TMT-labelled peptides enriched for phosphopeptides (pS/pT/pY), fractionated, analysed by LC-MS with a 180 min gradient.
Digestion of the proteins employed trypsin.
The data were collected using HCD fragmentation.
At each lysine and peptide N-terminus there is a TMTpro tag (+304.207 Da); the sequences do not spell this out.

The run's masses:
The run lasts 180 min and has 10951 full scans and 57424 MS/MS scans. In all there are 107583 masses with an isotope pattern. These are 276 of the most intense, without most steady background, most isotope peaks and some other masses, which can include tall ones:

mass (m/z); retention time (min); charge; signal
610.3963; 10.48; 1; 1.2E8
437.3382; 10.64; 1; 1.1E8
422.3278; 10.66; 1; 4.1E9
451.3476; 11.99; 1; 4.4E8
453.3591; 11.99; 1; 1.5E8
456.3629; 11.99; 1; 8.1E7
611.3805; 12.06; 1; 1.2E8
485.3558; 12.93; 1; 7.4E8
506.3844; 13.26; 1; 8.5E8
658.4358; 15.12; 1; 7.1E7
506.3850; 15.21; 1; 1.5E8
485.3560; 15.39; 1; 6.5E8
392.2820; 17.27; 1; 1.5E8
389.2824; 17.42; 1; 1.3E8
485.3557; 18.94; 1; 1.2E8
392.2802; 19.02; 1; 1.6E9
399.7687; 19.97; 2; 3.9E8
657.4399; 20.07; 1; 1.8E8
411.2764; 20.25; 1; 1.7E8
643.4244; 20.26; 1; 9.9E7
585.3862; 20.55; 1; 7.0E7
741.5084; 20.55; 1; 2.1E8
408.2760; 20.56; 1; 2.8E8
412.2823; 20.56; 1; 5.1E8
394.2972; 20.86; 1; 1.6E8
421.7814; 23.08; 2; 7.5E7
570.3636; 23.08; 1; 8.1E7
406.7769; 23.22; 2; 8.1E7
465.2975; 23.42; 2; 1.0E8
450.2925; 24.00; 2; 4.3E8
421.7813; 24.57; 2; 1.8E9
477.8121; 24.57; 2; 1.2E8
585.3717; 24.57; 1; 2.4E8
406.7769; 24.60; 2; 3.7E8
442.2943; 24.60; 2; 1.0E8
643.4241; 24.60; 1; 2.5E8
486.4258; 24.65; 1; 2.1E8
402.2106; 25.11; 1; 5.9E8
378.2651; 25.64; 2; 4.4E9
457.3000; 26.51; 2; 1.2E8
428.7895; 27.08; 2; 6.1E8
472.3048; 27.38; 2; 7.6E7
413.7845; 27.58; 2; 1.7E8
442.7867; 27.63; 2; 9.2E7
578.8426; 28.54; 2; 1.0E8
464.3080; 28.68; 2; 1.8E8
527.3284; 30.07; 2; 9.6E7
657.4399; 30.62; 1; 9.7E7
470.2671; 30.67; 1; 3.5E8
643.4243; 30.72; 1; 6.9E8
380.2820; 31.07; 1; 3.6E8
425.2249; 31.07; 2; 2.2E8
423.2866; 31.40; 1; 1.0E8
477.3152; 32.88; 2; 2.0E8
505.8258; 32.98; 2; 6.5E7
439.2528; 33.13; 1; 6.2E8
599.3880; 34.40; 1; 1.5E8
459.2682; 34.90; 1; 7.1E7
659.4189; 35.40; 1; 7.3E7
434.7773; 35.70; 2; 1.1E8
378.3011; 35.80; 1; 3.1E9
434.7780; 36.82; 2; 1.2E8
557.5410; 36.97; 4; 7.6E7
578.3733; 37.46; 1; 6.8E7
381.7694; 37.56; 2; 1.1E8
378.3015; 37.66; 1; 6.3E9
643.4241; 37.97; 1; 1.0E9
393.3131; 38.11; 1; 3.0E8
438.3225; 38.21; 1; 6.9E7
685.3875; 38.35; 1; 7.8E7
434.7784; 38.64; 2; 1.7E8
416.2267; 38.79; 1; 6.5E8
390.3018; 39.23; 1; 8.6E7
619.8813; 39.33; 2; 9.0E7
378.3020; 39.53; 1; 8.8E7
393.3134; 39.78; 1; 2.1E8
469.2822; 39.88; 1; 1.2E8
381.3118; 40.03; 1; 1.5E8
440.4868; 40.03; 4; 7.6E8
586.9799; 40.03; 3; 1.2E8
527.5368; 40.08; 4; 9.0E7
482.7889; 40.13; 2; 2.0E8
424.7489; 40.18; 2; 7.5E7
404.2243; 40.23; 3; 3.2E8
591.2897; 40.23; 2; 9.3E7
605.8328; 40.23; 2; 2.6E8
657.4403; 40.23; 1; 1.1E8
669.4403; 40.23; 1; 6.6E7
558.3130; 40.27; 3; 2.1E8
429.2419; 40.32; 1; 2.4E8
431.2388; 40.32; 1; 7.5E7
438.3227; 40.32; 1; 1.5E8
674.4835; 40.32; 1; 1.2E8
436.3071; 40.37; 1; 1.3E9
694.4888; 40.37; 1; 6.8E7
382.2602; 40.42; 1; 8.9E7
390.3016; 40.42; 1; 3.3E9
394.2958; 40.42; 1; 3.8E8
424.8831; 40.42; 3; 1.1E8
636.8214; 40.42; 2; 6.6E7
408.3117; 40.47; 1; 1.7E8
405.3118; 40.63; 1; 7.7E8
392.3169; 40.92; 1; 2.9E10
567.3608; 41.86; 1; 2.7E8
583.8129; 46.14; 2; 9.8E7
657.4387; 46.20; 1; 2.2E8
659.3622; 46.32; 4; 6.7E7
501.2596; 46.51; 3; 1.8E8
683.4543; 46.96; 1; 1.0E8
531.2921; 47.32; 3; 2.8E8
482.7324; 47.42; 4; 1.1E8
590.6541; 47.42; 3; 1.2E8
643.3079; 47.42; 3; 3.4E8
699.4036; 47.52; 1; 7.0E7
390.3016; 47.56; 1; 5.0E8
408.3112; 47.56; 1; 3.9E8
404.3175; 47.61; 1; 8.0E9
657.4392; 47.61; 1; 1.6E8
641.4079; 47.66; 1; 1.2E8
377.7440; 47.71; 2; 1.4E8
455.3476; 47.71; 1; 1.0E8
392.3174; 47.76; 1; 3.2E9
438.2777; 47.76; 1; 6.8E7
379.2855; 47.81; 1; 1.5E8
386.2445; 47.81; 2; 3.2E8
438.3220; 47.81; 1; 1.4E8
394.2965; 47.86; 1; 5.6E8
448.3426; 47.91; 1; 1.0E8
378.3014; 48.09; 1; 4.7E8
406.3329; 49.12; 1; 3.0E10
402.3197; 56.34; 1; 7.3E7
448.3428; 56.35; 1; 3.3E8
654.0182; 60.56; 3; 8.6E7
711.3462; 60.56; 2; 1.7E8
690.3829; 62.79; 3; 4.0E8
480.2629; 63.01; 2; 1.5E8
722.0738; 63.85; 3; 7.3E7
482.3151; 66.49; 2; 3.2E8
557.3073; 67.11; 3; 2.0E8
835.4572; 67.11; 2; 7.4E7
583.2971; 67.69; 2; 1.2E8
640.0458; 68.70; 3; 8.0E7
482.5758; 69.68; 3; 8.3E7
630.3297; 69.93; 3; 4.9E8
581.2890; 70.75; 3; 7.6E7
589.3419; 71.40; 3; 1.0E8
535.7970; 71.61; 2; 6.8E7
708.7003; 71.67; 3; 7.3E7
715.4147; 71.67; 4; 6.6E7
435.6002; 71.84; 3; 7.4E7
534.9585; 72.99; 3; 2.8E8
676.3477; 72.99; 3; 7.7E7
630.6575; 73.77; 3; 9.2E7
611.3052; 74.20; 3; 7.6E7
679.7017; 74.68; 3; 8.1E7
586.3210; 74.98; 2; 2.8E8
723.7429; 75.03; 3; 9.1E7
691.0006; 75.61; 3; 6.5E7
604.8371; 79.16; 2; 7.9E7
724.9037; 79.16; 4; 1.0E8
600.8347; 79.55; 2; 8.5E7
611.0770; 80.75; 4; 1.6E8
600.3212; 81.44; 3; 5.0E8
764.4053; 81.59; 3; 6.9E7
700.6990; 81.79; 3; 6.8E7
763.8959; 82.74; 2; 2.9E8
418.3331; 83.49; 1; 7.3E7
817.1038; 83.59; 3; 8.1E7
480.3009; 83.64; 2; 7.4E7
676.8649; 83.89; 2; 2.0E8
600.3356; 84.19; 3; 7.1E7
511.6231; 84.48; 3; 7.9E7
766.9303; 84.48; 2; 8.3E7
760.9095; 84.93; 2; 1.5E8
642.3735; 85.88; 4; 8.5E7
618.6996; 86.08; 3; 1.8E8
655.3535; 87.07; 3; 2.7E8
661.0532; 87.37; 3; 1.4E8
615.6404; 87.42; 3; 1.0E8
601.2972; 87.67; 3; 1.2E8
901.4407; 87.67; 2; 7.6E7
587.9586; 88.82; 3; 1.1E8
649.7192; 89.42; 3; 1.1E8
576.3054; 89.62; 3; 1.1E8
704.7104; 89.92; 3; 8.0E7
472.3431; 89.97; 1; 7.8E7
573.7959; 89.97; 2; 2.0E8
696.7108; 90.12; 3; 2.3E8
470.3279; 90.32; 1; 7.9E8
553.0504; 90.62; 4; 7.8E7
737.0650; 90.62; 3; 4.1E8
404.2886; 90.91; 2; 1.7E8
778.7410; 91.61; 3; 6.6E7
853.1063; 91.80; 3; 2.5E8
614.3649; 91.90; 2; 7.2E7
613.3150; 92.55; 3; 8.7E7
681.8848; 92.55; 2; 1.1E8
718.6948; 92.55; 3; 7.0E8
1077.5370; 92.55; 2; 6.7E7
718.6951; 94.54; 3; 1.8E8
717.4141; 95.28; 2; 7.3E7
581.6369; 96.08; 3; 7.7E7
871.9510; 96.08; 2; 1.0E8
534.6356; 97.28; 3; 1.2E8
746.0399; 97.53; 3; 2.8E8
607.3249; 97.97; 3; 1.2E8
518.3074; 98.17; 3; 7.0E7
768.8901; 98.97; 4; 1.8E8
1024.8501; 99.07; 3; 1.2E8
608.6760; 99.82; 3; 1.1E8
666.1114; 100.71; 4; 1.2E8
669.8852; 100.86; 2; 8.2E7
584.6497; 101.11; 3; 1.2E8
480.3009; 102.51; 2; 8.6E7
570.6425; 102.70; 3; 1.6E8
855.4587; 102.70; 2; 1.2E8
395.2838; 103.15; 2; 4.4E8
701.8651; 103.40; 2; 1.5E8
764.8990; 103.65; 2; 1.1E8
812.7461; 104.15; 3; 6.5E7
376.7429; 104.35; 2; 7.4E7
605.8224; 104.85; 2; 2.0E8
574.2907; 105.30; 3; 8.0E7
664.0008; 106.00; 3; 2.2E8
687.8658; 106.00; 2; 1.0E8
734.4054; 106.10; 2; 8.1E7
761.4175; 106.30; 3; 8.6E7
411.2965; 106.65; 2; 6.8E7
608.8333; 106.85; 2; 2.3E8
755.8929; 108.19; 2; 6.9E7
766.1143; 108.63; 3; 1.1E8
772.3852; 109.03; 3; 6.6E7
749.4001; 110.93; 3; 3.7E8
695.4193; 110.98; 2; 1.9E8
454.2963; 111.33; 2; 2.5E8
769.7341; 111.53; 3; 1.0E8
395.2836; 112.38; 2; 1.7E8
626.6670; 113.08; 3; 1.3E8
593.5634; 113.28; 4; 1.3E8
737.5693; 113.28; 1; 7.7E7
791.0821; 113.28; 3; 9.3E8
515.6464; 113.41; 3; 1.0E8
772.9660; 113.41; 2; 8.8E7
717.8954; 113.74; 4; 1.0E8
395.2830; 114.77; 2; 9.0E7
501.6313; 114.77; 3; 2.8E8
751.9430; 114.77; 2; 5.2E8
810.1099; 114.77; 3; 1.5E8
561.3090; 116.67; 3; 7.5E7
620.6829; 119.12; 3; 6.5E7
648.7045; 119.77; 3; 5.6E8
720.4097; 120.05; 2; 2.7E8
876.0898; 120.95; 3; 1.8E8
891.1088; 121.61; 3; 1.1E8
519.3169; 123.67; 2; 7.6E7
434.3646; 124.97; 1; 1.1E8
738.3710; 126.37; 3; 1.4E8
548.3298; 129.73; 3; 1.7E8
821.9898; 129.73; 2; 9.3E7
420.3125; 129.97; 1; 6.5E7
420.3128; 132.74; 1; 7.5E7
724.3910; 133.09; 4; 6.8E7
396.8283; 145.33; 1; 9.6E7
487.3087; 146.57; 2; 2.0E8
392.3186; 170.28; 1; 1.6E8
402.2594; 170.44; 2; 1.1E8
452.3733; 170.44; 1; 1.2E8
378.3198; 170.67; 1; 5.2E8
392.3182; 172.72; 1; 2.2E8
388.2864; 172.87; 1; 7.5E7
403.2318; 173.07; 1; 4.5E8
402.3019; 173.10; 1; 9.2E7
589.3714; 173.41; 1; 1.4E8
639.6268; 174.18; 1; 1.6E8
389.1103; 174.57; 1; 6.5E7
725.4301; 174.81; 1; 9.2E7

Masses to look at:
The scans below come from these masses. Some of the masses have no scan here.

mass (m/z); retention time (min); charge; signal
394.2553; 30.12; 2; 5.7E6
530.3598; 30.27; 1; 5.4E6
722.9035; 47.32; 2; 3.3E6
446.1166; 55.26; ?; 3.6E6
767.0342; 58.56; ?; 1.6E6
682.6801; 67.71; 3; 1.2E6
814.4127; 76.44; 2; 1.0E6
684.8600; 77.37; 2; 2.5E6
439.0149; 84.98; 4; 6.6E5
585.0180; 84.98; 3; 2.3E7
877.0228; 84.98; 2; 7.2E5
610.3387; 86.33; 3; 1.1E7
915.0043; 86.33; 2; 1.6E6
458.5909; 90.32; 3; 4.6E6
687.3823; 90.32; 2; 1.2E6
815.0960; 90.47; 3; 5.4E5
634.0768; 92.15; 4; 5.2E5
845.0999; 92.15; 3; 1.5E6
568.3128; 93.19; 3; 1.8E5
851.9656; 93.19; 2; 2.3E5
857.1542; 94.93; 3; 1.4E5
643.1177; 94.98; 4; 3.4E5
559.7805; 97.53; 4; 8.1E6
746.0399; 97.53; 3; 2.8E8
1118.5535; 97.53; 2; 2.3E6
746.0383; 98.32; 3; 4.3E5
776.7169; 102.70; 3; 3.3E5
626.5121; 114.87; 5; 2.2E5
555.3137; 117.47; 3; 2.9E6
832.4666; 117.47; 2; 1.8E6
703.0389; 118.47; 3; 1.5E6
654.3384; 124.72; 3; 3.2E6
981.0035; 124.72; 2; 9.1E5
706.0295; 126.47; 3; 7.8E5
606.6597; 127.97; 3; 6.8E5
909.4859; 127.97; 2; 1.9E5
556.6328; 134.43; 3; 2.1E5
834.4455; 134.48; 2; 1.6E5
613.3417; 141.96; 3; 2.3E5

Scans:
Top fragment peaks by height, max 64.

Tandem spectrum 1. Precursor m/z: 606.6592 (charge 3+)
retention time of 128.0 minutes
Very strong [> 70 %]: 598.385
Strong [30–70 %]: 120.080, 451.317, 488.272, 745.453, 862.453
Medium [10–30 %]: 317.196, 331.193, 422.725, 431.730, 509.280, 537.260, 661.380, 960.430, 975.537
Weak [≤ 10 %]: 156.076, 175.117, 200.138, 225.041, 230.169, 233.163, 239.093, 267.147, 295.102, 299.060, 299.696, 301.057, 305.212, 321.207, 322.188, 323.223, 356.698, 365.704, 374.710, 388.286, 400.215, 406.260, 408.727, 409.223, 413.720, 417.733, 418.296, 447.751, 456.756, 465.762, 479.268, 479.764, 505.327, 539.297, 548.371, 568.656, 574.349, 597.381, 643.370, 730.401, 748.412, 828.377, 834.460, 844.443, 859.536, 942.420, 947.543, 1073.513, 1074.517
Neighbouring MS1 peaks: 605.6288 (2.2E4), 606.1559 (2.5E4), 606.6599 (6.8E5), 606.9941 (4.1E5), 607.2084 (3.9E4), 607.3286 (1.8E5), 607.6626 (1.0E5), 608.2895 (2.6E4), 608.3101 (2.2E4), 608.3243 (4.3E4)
First choice: TVS[Phospho]SSNLFFK
Confidence in the match: probable
Competing matches: TVSS[Phospho]SNLFFK [unlikely]
The site of the modification is ambiguous.
Identified fragments (best match):
y1 +K: 451.317
y2 +F: 598.385
y2++: 299.696
y3 +F: 745.453
b1 +T: 406.260
b2 +V: 505.327
b6: 960.430
b7 +L: 1073.513
b3-H3PO4: 574.349
b4-H3PO4: 661.380
b5-H3PO4: 748.412
b5-H2O: 828.377
b6-H3PO4: 862.453
b6-H2O: 942.420
b7-H3PO4: 975.537
immonium F: 120.080
tag ion: 305.212

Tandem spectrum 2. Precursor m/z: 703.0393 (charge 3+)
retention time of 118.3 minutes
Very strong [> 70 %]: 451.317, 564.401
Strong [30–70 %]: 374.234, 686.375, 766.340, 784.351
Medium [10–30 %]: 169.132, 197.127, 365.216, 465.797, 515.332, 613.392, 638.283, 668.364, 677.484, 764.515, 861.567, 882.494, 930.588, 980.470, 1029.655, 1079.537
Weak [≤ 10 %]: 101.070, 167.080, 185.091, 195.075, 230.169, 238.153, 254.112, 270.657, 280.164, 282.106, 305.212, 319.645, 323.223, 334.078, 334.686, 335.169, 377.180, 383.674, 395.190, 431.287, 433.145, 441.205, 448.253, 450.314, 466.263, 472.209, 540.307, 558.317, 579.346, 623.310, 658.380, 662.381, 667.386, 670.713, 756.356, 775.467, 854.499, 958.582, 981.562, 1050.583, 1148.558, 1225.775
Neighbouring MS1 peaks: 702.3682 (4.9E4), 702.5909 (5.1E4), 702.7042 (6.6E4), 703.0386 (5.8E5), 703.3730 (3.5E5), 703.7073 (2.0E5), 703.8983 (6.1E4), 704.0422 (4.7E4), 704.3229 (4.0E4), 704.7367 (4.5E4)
First choice: S[Phospho]PSQPVVS[Phospho]PSLIK
Confidence in the match: confident
Identified fragments:
y1 +K: 451.317
y2 +I: 564.401
y3 +L: 677.484
y4 +S: 764.515
y5 +P: 861.567
y5++: 431.287
y9++: 662.381
b1 +S[Phospho]: 472.209
b4 +PSQ: 784.351
b6 +PV: 980.470
b7 +V: 1079.537
y6-H3PO4: 930.588
y6-H3PO4++: 465.797
y7-H3PO4: 1029.655
y7-H3PO4++: 515.332
y9-H3PO4: 1225.775
y9-H3PO4++: 613.392
b3-H3PO4: 558.317
b3-H2O: 638.283
b4-H3PO4: 686.375
b4-H2O: 766.340
b6-H3PO4: 882.494
b7-H3PO4: 981.562
b8-H3PO4: 1148.558
a4: 756.356
int(PS-H2O): 167.080
int(PV-CO): 169.132
int(PS): 185.091
int(PV): 197.127
immonium Q: 101.070
tag ion: 305.212

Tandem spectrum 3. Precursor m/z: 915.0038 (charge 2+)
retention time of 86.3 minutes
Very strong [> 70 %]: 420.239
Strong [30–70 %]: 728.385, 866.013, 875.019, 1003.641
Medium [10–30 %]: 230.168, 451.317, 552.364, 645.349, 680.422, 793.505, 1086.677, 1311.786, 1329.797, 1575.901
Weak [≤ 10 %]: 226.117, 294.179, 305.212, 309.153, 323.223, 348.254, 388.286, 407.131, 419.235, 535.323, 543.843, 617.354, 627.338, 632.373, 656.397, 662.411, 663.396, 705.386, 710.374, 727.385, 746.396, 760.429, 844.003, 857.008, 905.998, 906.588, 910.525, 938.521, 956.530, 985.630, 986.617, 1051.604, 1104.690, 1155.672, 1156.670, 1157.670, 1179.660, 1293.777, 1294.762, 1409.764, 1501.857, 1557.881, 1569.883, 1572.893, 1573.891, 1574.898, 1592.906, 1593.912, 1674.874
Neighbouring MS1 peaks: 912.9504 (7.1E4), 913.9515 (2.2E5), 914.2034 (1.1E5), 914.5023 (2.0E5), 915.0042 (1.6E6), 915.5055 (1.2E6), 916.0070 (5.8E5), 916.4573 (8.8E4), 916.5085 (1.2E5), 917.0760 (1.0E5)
First choice: DPQT[Phospho]PILQTK
Confidence in the match: confident
Identified fragments:
y1 +K: 451.317
y2 +T: 552.364
y3 +Q: 680.422
y4 +L: 793.505
y5 +I: 906.588
y6 +P: 1003.641
y9 +PQT[Phospho]: 1409.764
y9++: 705.386
b1 +D: 420.239
b3 +PQ: 645.349
y3-H2O: 662.411
y3-NH3: 663.396
y6-H2O: 985.630
y6-NH3: 986.617
y7-H3PO4: 1086.677
y7-H3PO4++: 543.843
y9-H3PO4: 1311.786
y9-H3PO4++: 656.397
b3-H2O: 627.338
b4-H3PO4: 728.385
b6-H3PO4: 938.521
b7-H3PO4: 1051.604
b8-H3PO4: 1179.660
a3: 617.354
prec-H3PO4++: 866.013
prec-H2O++: 905.998
int(PQ): 226.117
int(PQT[Phospho]): 407.131
tag ion: 305.212

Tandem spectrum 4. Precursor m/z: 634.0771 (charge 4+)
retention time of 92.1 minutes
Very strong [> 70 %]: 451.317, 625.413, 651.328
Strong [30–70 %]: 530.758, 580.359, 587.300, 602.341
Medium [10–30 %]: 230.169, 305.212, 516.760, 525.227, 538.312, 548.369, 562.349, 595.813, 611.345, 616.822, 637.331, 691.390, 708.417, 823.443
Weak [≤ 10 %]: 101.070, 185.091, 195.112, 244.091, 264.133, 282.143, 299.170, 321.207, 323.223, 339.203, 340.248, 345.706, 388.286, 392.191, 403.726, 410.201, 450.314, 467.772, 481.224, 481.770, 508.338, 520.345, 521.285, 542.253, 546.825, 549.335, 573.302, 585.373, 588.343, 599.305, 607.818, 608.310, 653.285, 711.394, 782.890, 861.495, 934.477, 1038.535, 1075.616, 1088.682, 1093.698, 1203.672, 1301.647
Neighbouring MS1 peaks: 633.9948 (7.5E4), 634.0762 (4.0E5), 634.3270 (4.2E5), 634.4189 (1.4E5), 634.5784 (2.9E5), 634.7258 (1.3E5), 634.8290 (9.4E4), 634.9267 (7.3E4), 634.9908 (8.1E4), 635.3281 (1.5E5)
First choice: RFS[Phospho]EGVLQPPSQDQEK
Confidence in the match: confident
Identified fragments:
y1 +K: 451.317
y2 +E: 580.359
y3 +Q: 708.417
y4 +D: 823.443
y6 +SQ: 1038.535
y8++ +PP: 616.822
b5++: 481.224
b6++ +V: 530.758
b7++ +L: 587.300
b8 +Q: 1301.647
b8++: 651.328
y2-H2O: 562.349
y3-NH3: 691.390
y3-H2O++: 345.706
y5-NH3: 934.477
y8-H2O++: 607.818
y8-NH3++: 608.310
b3-H3PO4++: 339.203
b4-H3PO4++: 403.726
b6-H3PO4++: 481.770
b7-H3PO4: 1075.616
b7-H3PO4++: 538.312
b8-H3PO4: 1203.672
b8-H3PO4++: 602.341
b11-H2O++: 782.890
int(PS): 185.091
int(PP): 195.112
int(QD): 244.091
int(PPS-H2O): 264.133
int(PPS): 282.143
int(QPPS): 410.201
int(PPSQD): 525.227
int(PPSQDQ): 653.285
immonium Q: 101.070
tag ion: 305.212

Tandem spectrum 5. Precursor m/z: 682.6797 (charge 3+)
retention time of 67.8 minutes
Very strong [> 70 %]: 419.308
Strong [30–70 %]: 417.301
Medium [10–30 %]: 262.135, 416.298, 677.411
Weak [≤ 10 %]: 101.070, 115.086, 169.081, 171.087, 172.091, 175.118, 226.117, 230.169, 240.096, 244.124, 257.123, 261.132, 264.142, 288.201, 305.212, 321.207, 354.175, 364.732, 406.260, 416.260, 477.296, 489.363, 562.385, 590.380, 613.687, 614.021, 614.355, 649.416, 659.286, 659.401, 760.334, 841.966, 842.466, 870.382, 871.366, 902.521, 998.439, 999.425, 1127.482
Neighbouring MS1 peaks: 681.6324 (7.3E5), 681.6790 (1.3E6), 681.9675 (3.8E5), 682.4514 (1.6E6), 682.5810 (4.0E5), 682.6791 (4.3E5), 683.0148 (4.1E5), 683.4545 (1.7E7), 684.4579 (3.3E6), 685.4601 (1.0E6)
First choice: TALSPQQQQTY[Phospho]GAIR
Confidence in the match: confident
Identified fragments:
y1 +R: 175.118
y2 +I: 288.201
y4 +GA: 416.260
y5 +Y[Phospho]: 659.286
y6 +T: 760.334
b1 +T: 406.260
b2 +A: 477.296
b3 +L: 590.380
b4 +S: 677.411
b6 +PQ: 902.521
y7-H2O: 870.382
y7-NH3: 871.366
y8-H2O: 998.439
y8-NH3: 999.425
y9-NH3: 1127.482
b4-H2O: 659.401
a3: 562.385
a4: 649.416
int(PQQ): 354.175
immonium Q: 101.070
tag ion: 305.212

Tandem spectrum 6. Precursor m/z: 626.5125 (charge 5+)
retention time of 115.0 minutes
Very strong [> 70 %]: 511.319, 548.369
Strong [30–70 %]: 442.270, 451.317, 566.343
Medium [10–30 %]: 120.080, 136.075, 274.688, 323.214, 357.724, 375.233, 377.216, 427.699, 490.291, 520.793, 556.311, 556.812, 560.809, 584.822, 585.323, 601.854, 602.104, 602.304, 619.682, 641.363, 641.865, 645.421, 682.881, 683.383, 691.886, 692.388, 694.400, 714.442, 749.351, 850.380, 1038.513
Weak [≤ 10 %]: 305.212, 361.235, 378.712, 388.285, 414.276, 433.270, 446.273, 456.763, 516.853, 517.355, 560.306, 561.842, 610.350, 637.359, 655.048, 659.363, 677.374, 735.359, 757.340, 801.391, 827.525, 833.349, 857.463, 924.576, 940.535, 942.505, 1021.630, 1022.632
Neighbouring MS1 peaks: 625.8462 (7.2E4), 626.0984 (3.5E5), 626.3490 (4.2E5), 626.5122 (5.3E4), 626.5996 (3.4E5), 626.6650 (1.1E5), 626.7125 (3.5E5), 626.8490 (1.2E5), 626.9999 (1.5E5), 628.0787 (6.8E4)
First choice: QGFPDRES[Phospho]PVSDLTSTGLYQDK
Confidence in the match: likely
Identified fragments:
y1 +K: 451.317
y2 +D: 566.343
y3 +Q: 694.400
y4 +Y: 857.463
b1 +Q: 433.270
b2 +G: 490.291
b3 +F: 637.359
b10++: 749.351
b12++ +SD: 850.380
y3-NH3: 677.374
b8-H3PO4++: 602.304
b12-H3PO4++: 801.391
immonium F: 120.080
immonium Y: 136.075
tag ion: 305.212

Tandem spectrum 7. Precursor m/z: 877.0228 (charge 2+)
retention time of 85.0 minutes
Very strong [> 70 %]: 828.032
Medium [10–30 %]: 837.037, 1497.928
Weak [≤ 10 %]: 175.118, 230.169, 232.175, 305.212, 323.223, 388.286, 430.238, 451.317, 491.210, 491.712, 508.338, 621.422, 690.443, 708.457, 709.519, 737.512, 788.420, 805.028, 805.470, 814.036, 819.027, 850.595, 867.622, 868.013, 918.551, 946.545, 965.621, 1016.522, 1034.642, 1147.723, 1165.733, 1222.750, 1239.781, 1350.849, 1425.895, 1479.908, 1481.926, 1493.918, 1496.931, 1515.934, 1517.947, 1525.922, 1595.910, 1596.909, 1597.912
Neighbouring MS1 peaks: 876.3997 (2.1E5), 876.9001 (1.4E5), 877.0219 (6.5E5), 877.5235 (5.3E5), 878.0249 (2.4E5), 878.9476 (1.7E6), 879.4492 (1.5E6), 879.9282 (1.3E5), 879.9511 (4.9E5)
First choice: KLDS[Phospho]LGK
Confidence in the match: confident
Identified fragments:
y1 +K: 451.317
y2 +G: 508.338
y3 +L: 621.422
y4 +S[Phospho]: 788.420
y6 +LD: 1016.522
b1 +K: 737.512
b2 +L: 850.595
b3 +D: 965.621
y4-H3PO4: 690.443
y5-H3PO4: 805.470
y6-H3PO4: 918.551
b4-H3PO4: 1034.642
b5-H3PO4: 1147.723
a1: 709.519
prec-H3PO4++: 828.032
prec-H2O++: 868.013
tag ion: 305.212

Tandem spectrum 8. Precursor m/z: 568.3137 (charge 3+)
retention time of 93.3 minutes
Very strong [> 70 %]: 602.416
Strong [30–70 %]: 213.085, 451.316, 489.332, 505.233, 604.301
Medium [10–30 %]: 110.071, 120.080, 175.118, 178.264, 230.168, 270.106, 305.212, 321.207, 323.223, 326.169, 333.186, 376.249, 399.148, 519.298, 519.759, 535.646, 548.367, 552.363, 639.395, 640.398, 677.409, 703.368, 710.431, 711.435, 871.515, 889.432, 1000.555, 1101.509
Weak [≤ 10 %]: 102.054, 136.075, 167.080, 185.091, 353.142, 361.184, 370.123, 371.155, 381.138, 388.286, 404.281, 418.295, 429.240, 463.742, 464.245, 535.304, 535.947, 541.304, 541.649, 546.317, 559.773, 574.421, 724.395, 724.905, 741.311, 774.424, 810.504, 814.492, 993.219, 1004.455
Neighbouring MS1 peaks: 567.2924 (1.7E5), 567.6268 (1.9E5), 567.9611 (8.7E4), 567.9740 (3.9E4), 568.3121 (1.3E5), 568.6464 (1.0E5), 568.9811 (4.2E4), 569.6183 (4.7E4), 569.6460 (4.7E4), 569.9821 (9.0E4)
First choice: AILPDGEVVGDSAR
Confidence in the match: confident
Identified fragments:
y1 +R: 175.118
y3 +SA: 333.186
y5 +GD: 505.233
y6 +V: 604.301
y7 +V: 703.368
y9 +GE: 889.432
y10 +D: 1004.455
y11 +P: 1101.509
b1 +A: 376.249
b2 +I: 489.332
b3 +L: 602.416
b5 +PD: 814.492
b6 +G: 871.515
b7 +E: 1000.555
a3: 574.421
int(PD-CO): 185.091
int(PD): 213.085
int(PDG): 270.106
int(LPD): 326.169
int(PDGE): 399.148
immonium E: 102.054
tag ion: 305.212

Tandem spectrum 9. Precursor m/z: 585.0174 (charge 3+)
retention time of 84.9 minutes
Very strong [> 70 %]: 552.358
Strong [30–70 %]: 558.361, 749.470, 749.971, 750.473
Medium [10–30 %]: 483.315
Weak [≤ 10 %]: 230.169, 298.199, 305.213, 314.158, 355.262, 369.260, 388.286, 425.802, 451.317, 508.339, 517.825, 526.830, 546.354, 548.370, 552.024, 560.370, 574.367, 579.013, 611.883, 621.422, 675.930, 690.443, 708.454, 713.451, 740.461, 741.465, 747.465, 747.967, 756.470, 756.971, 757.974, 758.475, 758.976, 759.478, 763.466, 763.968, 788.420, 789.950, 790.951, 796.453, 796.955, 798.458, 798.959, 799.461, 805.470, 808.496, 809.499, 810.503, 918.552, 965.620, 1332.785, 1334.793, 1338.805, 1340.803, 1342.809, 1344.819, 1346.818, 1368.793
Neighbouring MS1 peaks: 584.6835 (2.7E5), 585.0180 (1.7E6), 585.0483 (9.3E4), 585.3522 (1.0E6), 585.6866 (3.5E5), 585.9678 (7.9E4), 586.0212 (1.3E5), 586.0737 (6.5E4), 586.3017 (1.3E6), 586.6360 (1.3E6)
Same neutral mass as scan 7, in a different charge state and at about the same time. Recurring here: scan 7's b3, y1, y2, y3 and y4.
First choice: KLDS[Phospho]LGK
Confidence in the match: confident
Identified fragments:
y1 +K: 451.317
y2 +G: 508.339
y3 +L: 621.422
y4 +S[Phospho]: 788.420
b1++ +K: 369.260
b2++ +L: 425.802
b3 +D: 965.620
b3++: 483.315
y4-H3PO4: 690.443
y5-H3PO4: 805.470
y6-H3PO4: 918.552
b4-H3PO4++: 517.825
b5-H3PO4++: 574.367
prec-H3PO4+++: 552.358
prec-H2O+++: 579.013
tag ion: 305.213

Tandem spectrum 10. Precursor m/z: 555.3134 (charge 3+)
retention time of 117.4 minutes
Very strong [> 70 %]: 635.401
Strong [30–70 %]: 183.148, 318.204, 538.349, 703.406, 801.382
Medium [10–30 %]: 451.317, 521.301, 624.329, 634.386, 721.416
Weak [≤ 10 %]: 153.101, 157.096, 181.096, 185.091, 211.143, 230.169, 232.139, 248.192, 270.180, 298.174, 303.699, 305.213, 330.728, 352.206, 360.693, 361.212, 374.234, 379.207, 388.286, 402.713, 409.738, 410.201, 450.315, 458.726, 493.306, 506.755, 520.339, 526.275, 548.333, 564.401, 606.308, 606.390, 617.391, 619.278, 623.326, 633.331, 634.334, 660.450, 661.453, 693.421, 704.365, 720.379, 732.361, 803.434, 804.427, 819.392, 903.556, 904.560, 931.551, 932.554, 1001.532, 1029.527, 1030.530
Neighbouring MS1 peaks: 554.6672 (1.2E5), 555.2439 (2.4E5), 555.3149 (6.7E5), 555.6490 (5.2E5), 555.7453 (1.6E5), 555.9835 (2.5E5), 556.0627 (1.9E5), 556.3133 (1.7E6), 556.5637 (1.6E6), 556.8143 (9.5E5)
First choice: S[Phospho]FISPIPSK
Confidence in the match: confident
Identified fragments:
y1 +K: 451.317
y2 +S: 538.349
y3 +P: 635.401
y3++: 318.204
b2 +S[Phospho]F: 619.278
b3 +I: 732.361
b4 +S: 819.392
b6 +PI: 1029.527
y2-H2O: 520.339
y3-H2O: 617.391
b2-H3PO4: 521.301
b3-H3PO4: 634.386
b4-H3PO4: 721.416
b4-H2O: 801.382
b6-H3PO4: 931.551
a3: 704.365
a6: 1001.532
int(SP-CO): 157.096
int(PI-CO): 183.148
int(SP): 185.091
int(PI): 211.143
int(ISP): 298.174
tag ion: 305.213

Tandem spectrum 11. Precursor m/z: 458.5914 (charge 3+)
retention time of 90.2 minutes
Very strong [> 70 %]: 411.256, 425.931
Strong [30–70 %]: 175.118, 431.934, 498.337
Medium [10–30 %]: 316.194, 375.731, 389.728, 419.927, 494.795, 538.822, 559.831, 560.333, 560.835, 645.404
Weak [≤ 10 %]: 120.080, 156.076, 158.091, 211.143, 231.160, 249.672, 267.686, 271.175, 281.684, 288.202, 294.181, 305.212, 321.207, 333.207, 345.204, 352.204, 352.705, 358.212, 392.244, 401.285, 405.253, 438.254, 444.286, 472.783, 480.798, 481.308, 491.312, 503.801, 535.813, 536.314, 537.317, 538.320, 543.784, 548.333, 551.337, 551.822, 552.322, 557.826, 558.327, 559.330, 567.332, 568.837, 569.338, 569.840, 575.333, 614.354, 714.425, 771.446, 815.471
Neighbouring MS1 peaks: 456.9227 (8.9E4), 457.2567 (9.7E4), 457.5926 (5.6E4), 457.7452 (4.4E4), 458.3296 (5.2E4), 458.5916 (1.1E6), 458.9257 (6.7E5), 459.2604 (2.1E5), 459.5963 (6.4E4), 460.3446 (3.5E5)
First choice: RTS[Phospho]FPLIR
Confidence in the match: probable
Identified fragments:
y1 +R: 175.118
y2 +I: 288.202
y3 +L: 401.285
y4 +P: 498.337
y4++: 249.672
y5 +F: 645.404
b1++ +R: 231.160
b2++ +T: 281.684
b6++: 543.784
y1-NH3: 158.091
y2-NH3: 271.175
y4-NH3: 481.308
y6-H3PO4: 714.425
y7-H3PO4: 815.471
b3-H3PO4++: 316.194
b4-H3PO4++: 389.728
b5-H3PO4++: 438.254
b6-H3PO4++: 494.795
b7-H3PO4++: 551.337
prec-H3PO4+++: 425.931
int(PL): 211.143
int(FPL): 358.212
immonium F: 120.080
tag ion: 305.212

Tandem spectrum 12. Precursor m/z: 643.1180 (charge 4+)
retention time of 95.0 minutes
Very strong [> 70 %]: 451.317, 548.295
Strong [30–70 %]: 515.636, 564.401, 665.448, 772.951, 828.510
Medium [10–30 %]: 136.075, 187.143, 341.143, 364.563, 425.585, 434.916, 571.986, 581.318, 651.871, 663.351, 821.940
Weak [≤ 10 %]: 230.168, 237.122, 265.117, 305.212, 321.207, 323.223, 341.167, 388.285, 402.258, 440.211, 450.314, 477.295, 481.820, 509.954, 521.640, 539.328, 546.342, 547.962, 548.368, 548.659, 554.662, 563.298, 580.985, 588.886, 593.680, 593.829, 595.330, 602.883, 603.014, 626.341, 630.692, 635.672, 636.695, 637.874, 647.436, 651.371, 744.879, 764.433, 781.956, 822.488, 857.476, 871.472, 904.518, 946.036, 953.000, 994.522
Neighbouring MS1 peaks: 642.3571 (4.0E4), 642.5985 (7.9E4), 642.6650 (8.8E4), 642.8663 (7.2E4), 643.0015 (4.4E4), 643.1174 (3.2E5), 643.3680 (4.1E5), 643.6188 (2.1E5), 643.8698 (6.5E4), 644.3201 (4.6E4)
First choice: RKS[Phospho]ELPQDVYTIK
Confidence in the match: confident
Identified fragments:
y1 +K: 451.317
y2 +I: 564.401
y3 +T: 665.448
y4 +Y: 828.510
b4++: 595.330
b5++ +L: 651.871
b5+++: 434.916
b7++ +PQ: 764.433
b7+++: 509.954
b8++ +D: 821.940
b8+++: 548.295
b9++ +V: 871.472
b9+++: 581.318
b10++ +Y: 953.000
b10+++: 635.672
y3-H2O: 647.436
b3-H3PO4++: 481.820
b4-H3PO4++: 546.342
b5-H3PO4++: 602.883
b8-H3PO4++: 772.951
b9-H3PO4++: 822.488
b11-H2O++: 994.522
int(YT-CO): 237.122
int(YT): 265.117
int(PQD): 341.143
int(PQDV): 440.211
immonium Y: 136.075
tag ion: 305.212

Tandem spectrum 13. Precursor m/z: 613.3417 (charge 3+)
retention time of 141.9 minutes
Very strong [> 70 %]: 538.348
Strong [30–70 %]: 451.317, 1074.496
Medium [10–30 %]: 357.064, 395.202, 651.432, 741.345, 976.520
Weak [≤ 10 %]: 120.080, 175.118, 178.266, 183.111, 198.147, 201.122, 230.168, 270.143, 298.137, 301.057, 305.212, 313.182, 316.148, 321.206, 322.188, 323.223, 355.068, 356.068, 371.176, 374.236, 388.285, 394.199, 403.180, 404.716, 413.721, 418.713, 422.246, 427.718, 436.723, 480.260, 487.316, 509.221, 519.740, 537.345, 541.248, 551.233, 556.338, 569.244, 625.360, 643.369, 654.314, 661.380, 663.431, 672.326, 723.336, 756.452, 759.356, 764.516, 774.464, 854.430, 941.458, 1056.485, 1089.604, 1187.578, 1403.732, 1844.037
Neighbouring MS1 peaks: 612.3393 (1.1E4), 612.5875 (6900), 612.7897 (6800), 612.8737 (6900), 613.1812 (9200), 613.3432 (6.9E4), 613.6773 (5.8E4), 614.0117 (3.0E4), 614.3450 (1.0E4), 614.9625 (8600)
First choice: S[Phospho]ISSISDLISK
Confidence in the match: confident
Identified fragments:
y1 +K: 451.317
y2 +S: 538.348
y3 +I: 651.432
y4 +L: 764.516
b3 +S[Phospho]IS: 672.326
b4 +S: 759.356
b7 +ISD: 1074.496
b8 +L: 1187.578
b2-H3PO4: 487.316
b3-H2O: 654.314
b4-H3PO4: 661.380
b4-H2O: 741.345
b5-H3PO4: 774.464
b5-H2O: 854.430
b6-H2O: 941.458
b7-H3PO4: 976.520
b7-H2O: 1056.485
b8-H3PO4: 1089.604
int(IS-H2O): 183.111
int(IS): 201.122
int(ISD-H2O): 298.137
int(ISD): 316.148
int(SISD): 403.180
tag ion: 305.212

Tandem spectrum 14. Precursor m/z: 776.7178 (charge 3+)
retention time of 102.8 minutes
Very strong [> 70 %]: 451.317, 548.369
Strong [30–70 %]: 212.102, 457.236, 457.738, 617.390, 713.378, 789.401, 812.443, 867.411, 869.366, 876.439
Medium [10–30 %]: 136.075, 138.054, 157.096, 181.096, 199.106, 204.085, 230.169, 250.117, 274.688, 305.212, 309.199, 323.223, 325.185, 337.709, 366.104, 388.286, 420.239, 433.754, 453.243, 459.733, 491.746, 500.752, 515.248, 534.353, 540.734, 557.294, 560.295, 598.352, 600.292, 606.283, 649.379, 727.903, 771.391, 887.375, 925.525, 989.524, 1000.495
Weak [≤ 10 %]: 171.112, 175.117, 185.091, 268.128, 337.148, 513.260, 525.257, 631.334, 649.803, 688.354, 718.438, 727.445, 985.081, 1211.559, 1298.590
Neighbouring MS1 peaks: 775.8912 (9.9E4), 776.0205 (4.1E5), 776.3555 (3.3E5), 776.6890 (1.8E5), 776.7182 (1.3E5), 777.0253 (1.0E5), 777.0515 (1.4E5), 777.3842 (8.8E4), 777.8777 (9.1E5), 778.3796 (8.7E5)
First choice: DGT[Phospho]AGTPNLQLYDM[Oxidation]K
Confidence in the match: probable
Identified fragments:
y1 +K: 451.317
y2 +M[Oxidation]: 598.352
y3 +D: 713.378
y4 +Y: 876.439
y5 +L: 989.524
b1 +D: 420.239
b6: 887.375
b9 +PNL: 1211.559
y2-CH4SO: 534.353
y3-CH4SO: 649.379
y4-CH4SO: 812.443
y5-CH4SO: 925.525
b3-H3PO4: 560.295
b4-H3PO4: 631.334
b5-H3PO4: 688.354
b6-H3PO4: 789.401
b6-H2O: 869.366
b8-H3PO4: 1000.495
int(PNL): 325.185
int(PNLQ): 453.243
immonium Y: 136.075
tag ion: 305.212

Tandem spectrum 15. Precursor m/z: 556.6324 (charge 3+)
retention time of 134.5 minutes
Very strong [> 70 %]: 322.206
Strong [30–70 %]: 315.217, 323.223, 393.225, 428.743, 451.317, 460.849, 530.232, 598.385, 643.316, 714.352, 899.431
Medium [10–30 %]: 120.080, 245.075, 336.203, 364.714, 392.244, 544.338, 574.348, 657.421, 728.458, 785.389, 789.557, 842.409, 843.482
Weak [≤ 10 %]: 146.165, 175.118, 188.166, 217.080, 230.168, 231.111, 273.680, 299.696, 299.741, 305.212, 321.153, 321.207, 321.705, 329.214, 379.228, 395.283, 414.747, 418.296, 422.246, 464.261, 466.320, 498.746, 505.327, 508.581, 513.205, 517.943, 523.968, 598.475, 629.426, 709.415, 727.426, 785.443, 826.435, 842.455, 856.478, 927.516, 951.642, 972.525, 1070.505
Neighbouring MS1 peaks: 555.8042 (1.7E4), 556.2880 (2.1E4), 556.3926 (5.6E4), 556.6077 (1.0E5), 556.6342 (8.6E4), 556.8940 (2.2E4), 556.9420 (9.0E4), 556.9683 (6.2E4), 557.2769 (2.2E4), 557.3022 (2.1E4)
First choice: LGS[Phospho]LADEFK
Confidence in the match: confident
Identified fragments:
y1 +K: 451.317
y2 +F: 598.385
y2++: 299.696
y3 +E: 727.426
y4 +D: 842.455
b1 +L: 418.296
b5: 826.435
b7 +DE: 1070.505
y3-H2O: 709.415
b3-H3PO4: 544.338
b4-H3PO4: 657.421
b5-H3PO4: 728.458
b6-H3PO4: 843.482
b7-H3PO4: 972.525
prec-H3PO4+++: 523.968
immonium F: 120.080
tag ion: 305.212

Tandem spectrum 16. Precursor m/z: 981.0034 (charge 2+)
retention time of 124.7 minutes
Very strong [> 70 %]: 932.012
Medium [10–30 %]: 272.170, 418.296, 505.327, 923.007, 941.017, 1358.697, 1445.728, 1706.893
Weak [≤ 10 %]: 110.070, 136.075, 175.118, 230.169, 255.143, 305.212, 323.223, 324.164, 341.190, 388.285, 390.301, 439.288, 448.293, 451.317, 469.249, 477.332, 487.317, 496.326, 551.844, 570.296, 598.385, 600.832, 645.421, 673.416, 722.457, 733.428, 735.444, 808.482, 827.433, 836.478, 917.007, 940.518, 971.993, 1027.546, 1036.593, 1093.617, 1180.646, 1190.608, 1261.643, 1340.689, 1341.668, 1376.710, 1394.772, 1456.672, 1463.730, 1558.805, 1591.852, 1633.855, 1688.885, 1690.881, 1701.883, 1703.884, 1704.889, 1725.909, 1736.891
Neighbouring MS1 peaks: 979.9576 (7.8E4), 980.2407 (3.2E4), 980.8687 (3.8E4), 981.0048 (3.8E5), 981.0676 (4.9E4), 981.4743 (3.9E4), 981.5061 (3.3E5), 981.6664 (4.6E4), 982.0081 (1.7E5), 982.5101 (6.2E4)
First choice: LSPAYSLGSLTGAS[Phospho]PR
Confidence in the match: confident
Identified fragments:
y1 +R: 175.118
y2 +P: 272.170
y14: 1456.672
b1 +L: 418.296
b2 +S: 505.327
b4 +PA: 673.416
b5 +Y: 836.478
b7 +SL: 1036.593
b8 +G: 1093.617
b9 +S: 1180.646
b11 +LT: 1394.772
y2-NH3: 255.143
y3-H3PO4: 341.190
y5-H3PO4: 469.249
y6-H3PO4: 570.296
y9-H3PO4: 827.433
y10-H3PO4: 940.518
y11-H3PO4: 1027.546
y12-H3PO4: 1190.608
y13-H3PO4: 1261.643
y14-H3PO4: 1358.697
y15-H3PO4: 1445.728
b2-H2O: 487.317
b14-H3PO4: 1591.852
a1: 390.301
a2: 477.332
a4: 645.421
a5: 808.482
prec-H3PO4++: 932.012
prec-H2O++: 971.993
immonium Y: 136.075
tag ion: 305.212

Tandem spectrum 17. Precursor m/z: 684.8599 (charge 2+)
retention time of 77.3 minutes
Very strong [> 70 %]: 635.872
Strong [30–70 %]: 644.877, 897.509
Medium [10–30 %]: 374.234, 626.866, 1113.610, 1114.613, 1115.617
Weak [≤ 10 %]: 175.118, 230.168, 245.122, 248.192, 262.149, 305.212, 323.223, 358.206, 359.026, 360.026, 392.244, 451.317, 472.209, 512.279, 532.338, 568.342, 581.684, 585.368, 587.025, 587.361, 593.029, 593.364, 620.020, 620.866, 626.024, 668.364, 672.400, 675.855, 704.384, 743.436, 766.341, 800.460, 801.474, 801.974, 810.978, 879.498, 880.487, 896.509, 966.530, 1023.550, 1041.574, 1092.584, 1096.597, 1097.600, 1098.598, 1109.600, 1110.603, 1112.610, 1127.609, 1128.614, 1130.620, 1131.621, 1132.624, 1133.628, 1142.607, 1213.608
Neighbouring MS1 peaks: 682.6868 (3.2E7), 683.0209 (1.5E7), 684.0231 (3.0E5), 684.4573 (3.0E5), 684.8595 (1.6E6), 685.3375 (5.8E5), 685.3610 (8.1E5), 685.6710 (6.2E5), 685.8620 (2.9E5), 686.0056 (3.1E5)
First choice: S[Phospho]PGASPLLSR
Confidence in the match: confident
Identified fragments:
y1 +R: 175.118
y2 +S: 262.149
y5 +PLL: 585.368
y6 +S: 672.400
y7 +A: 743.436
y8 +G: 800.460
y9 +P: 897.509
b1 +S[Phospho]: 472.209
y2-NH3: 245.122
y3-NH3: 358.206
y5-NH3: 568.342
y9-H2O: 879.498
y9-NH3: 880.487
b5-H2O: 766.341
b7-H3PO4: 896.509
prec-H3PO4++: 635.872
prec-H2O++: 675.855
tag ion: 305.212

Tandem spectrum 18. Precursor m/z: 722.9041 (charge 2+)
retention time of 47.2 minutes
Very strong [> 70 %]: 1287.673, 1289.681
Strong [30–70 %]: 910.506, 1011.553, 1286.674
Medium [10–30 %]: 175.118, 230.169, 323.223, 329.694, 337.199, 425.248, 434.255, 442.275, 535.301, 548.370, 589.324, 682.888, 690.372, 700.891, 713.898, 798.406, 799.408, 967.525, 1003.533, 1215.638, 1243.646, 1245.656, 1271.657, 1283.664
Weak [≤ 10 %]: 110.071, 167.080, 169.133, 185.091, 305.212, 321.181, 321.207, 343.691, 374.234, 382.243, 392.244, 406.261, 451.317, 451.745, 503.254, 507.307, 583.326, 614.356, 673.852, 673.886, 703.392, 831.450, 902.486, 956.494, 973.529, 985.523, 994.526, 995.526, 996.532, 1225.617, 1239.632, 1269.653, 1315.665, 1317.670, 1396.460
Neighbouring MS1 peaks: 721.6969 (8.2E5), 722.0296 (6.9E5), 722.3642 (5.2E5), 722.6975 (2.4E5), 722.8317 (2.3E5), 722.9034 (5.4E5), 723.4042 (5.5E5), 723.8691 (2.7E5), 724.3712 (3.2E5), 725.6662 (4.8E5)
First choice: ETPAQATPLGR
Confidence in the match: confident
Identified fragments:
y1 +R: 175.118
y4 +PLG: 442.275
y6 +AT: 614.356
y9 +PAQ: 910.506
y10 +T: 1011.553
b1 +E: 434.255
b2 +T: 535.301
b4 +PA: 703.392
b5 +Q: 831.450
b6 +A: 902.486
b7 +T: 1003.533
y4-NH3: 425.248
y10-NH3: 994.526
b7-H2O: 985.523
a1: 406.261
a2: 507.307
prec-H2O++: 713.898
tag ion: 305.212
y10-NH3 isotope: 995.526
y10-NH3 2nd isotope: 996.532

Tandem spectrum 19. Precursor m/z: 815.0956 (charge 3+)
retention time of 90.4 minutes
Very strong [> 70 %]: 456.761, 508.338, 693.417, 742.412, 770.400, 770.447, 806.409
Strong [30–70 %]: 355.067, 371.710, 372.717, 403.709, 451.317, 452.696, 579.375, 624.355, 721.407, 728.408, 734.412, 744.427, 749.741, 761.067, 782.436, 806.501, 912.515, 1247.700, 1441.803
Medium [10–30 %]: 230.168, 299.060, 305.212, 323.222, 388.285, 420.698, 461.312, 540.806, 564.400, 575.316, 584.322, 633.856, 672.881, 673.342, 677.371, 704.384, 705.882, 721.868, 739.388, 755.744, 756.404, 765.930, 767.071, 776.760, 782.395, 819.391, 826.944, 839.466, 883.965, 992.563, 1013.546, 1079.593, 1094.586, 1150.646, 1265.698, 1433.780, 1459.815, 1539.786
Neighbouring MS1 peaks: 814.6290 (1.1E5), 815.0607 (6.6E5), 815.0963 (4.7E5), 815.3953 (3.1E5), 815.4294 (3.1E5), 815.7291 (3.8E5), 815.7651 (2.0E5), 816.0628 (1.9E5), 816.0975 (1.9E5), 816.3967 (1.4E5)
First choice: RPADVS[Phospho]PASVSGELNAGK
Confidence in the match: confident
Identified fragments:
y1 +K: 451.317
y2 +G: 508.338
y3 +A: 579.375
y4 +N: 693.417
y5 +L: 806.501
y7 +GE: 992.563
y8 +S: 1079.593
y10 +SV: 1265.698
y12 +PA: 1433.780
b1 +R: 461.312
b4 +PAD: 744.427
b4++: 372.717
b13++: 819.391
b6-H3PO4: 912.515
b6-H3PO4++: 456.761
b8-H3PO4++: 540.806
b9-H3PO4++: 584.322
b10-H3PO4++: 633.856
b11-H3PO4++: 677.371
b12-H3PO4++: 705.882
b13-H3PO4: 1539.786
b13-H3PO4++: 770.400
b14-H3PO4++: 826.944
b15-H3PO4++: 883.965
prec-H3PO4+++: 782.436
tag ion: 305.212

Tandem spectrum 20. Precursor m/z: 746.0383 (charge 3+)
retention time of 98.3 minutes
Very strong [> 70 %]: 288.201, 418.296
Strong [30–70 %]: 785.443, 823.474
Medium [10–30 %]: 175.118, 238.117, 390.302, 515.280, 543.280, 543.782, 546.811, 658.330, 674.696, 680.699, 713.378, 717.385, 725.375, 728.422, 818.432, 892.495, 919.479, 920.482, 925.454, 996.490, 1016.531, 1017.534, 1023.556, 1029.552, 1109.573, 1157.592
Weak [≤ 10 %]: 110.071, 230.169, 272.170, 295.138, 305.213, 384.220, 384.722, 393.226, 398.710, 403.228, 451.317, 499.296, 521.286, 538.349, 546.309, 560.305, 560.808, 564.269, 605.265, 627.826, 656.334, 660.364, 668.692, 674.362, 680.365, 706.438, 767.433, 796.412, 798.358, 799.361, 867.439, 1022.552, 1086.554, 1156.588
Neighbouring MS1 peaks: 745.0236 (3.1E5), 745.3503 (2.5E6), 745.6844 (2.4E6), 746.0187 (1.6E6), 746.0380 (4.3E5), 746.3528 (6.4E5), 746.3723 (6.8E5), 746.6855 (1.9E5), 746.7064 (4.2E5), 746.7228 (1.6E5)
First choice: TDGFAEAIHS[Phospho]PQVAGVPR
Confidence in the match: confident
Identified fragments:
y1 +R: 175.118
y2 +P: 272.170
y5 +AGV: 499.296
y8 +PQV: 823.474
y10++ +HS[Phospho]: 564.269
y12++ +AI: 656.334
b2 +TD: 521.286
b4 +GF: 725.375
b5 +A: 796.412
b6 +E: 925.454
b7 +A: 996.490
b8 +I: 1109.573
y9-H3PO4: 892.495
y10-H3PO4: 1029.552
y10-H3PO4++: 515.280
b10-H3PO4++: 658.330
prec-H3PO4+++: 713.378
immonium H: 110.071
tag ion: 305.213

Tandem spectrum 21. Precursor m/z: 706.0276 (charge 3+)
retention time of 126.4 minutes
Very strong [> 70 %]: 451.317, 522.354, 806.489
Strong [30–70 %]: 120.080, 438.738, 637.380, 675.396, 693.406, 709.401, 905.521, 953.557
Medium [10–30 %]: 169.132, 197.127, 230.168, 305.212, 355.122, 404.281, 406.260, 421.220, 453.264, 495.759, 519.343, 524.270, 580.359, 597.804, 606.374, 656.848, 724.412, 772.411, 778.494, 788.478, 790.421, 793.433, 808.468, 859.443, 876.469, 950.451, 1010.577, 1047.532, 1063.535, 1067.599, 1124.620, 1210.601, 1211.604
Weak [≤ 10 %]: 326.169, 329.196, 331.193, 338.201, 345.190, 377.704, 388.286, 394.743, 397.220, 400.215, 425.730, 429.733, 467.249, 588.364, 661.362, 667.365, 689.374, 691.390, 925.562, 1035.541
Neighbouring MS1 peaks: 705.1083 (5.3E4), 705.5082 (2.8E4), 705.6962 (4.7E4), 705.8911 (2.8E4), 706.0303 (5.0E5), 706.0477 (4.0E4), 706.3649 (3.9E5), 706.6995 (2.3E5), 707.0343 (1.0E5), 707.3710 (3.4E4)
First choice: TISSLFGGGTS[Phospho]SDAK
Confidence in the match: probable
Competing matches: TISSLFGGGTSS[Phospho]DAK [unlikely]
The site of the modification is ambiguous.
Identified fragments (best match):
y1 +K: 451.317
y2 +A: 522.354
y3 +D: 637.380
y4 +S: 724.412
b1 +T: 406.260
b2 +I: 519.343
b3 +S: 606.374
b4 +S: 693.406
b5 +L: 806.489
b6 +F: 953.557
b7 +G: 1010.577
b8 +G: 1067.599
b9 +G: 1124.620
y5-H3PO4: 793.433
y5-H3PO4++: 397.220
b3-H2O: 588.364
b4-H2O: 675.396
b5-H2O: 788.478
a5: 778.494
a6: 925.562
immonium F: 120.080
tag ion: 305.212

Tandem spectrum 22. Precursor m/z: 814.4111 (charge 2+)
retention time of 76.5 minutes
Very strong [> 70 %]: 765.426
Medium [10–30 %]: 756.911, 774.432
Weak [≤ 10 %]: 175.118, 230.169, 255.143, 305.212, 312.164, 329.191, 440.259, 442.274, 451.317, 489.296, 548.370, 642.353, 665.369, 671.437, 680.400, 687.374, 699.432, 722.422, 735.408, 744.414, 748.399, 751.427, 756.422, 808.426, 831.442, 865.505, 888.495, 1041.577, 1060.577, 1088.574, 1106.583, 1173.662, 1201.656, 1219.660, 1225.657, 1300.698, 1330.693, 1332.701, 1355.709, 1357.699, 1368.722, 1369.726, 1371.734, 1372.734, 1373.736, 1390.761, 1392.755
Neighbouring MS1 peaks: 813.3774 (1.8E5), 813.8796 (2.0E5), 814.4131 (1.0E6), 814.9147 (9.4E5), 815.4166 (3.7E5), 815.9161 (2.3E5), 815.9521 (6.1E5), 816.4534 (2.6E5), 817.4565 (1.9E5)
First choice: NFRPS[Phospho]AELPGR
Confidence in the match: likely
Identified fragments:
y1 +R: 175.118
y3 +PG: 329.191
y4 +L: 442.274
y6 +AE: 642.353
b3 +NFR: 722.422
y3-NH3: 312.164
y8-H3PO4: 808.426
b5-H3PO4: 888.495
b7-H3PO4: 1088.574
b8-H3PO4: 1201.656
prec-H3PO4++: 765.426
tag ion: 305.212

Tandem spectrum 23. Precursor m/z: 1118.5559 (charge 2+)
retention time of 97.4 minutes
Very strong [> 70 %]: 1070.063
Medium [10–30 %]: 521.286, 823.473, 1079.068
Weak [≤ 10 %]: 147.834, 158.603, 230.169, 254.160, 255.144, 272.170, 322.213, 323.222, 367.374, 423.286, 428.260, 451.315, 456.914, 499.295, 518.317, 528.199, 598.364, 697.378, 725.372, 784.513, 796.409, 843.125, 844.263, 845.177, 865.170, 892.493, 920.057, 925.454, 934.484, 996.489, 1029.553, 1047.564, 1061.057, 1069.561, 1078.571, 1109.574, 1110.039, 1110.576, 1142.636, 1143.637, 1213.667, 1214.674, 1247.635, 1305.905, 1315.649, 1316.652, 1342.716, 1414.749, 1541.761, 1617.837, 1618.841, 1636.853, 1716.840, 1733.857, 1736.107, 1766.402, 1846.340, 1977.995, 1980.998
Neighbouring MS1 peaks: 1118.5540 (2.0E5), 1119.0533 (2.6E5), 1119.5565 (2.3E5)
Same neutral mass as scan 20, in a different charge state. Shared peaks include that scan's b4, b5, b6, b7, b8, y2, y5 and y8.
First choice: TDGFAEAIHS[Phospho]PQVAGVPR
Confidence in the match: confident
Identified fragments:
y2 +PR: 272.170
y4 +GV: 428.260
y5 +A: 499.295
y6 +V: 598.364
y8 +PQ: 823.473
b2 +TD: 521.286
b4 +GF: 725.372
b5 +A: 796.409
b6 +E: 925.454
b7 +A: 996.489
b8 +I: 1109.574
y2-H2O: 254.160
y2-NH3: 255.144
y9-H3PO4: 892.493
y10-H3PO4: 1029.553
y11-H3PO4: 1142.636
y12-H3PO4: 1213.667
y13-H3PO4: 1342.716
y16-H3PO4: 1617.837
b10-H3PO4: 1315.649
a4: 697.378
prec-H3PO4++: 1069.561
prec-NH3++: 1110.039
y12-H3PO4 isotope: 1214.674
b10-H3PO4 isotope: 1316.652

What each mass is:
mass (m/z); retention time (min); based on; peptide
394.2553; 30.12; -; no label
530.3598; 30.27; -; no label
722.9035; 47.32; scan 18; ETPAQATPLGR
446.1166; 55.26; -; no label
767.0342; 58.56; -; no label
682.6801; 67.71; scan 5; TALSPQQQQTY[Phospho]GAIR
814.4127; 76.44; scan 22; NFRPS[Phospho]AELPGR (uncertain)
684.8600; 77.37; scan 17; S[Phospho]PGASPLLSR
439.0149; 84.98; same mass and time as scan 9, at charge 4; KLDS[Phospho]LGK
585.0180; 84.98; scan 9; KLDS[Phospho]LGK
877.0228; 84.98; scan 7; KLDS[Phospho]LGK
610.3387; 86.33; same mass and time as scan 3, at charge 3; DPQT[Phospho]PILQTK
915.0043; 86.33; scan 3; DPQT[Phospho]PILQTK
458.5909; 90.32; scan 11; RTS[Phospho]FPLIR
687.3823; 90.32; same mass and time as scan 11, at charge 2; RTS[Phospho]FPLIR
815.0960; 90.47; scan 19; RPADVS[Phospho]PASVSGELNAGK
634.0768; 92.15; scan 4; RFS[Phospho]EGVLQPPSQDQEK
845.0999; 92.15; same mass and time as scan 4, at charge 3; RFS[Phospho]EGVLQPPSQDQEK
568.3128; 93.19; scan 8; AILPDGEVVGDSAR
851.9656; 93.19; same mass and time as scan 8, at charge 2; AILPDGEVVGDSAR
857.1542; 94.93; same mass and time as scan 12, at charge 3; RKS[Phospho]ELPQDVYTIK
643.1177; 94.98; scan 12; RKS[Phospho]ELPQDVYTIK
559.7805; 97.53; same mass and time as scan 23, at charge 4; TDGFAEAIHS[Phospho]PQVAGVPR
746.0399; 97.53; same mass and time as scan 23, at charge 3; TDGFAEAIHS[Phospho]PQVAGVPR
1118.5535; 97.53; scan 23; TDGFAEAIHS[Phospho]PQVAGVPR
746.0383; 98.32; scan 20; TDGFAEAIHS[Phospho]PQVAGVPR
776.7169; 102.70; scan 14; DGT[Phospho]AGTPNLQLYDM[Oxidation]K
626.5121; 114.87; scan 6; QGFPDRES[Phospho]PVSDLTSTGLYQDK (uncertain)
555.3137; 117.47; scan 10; S[Phospho]FISPIPSK
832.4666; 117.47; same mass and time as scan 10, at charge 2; S[Phospho]FISPIPSK
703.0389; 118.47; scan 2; S[Phospho]PSQPVVS[Phospho]PSLIK
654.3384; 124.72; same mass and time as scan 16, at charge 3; LSPAYSLGSLTGAS[Phospho]PR
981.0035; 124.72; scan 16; LSPAYSLGSLTGAS[Phospho]PR
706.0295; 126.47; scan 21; TISSLFGGGTS[Phospho]SDAK (site uncertain)
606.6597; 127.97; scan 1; TVS[Phospho]SSNLFFK (site uncertain)
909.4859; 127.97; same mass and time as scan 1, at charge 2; TVS[Phospho]SSNLFFK (site uncertain)
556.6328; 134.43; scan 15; LGS[Phospho]LADEFK
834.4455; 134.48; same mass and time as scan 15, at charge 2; LGS[Phospho]LADEFK
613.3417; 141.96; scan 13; S[Phospho]ISSISDLISK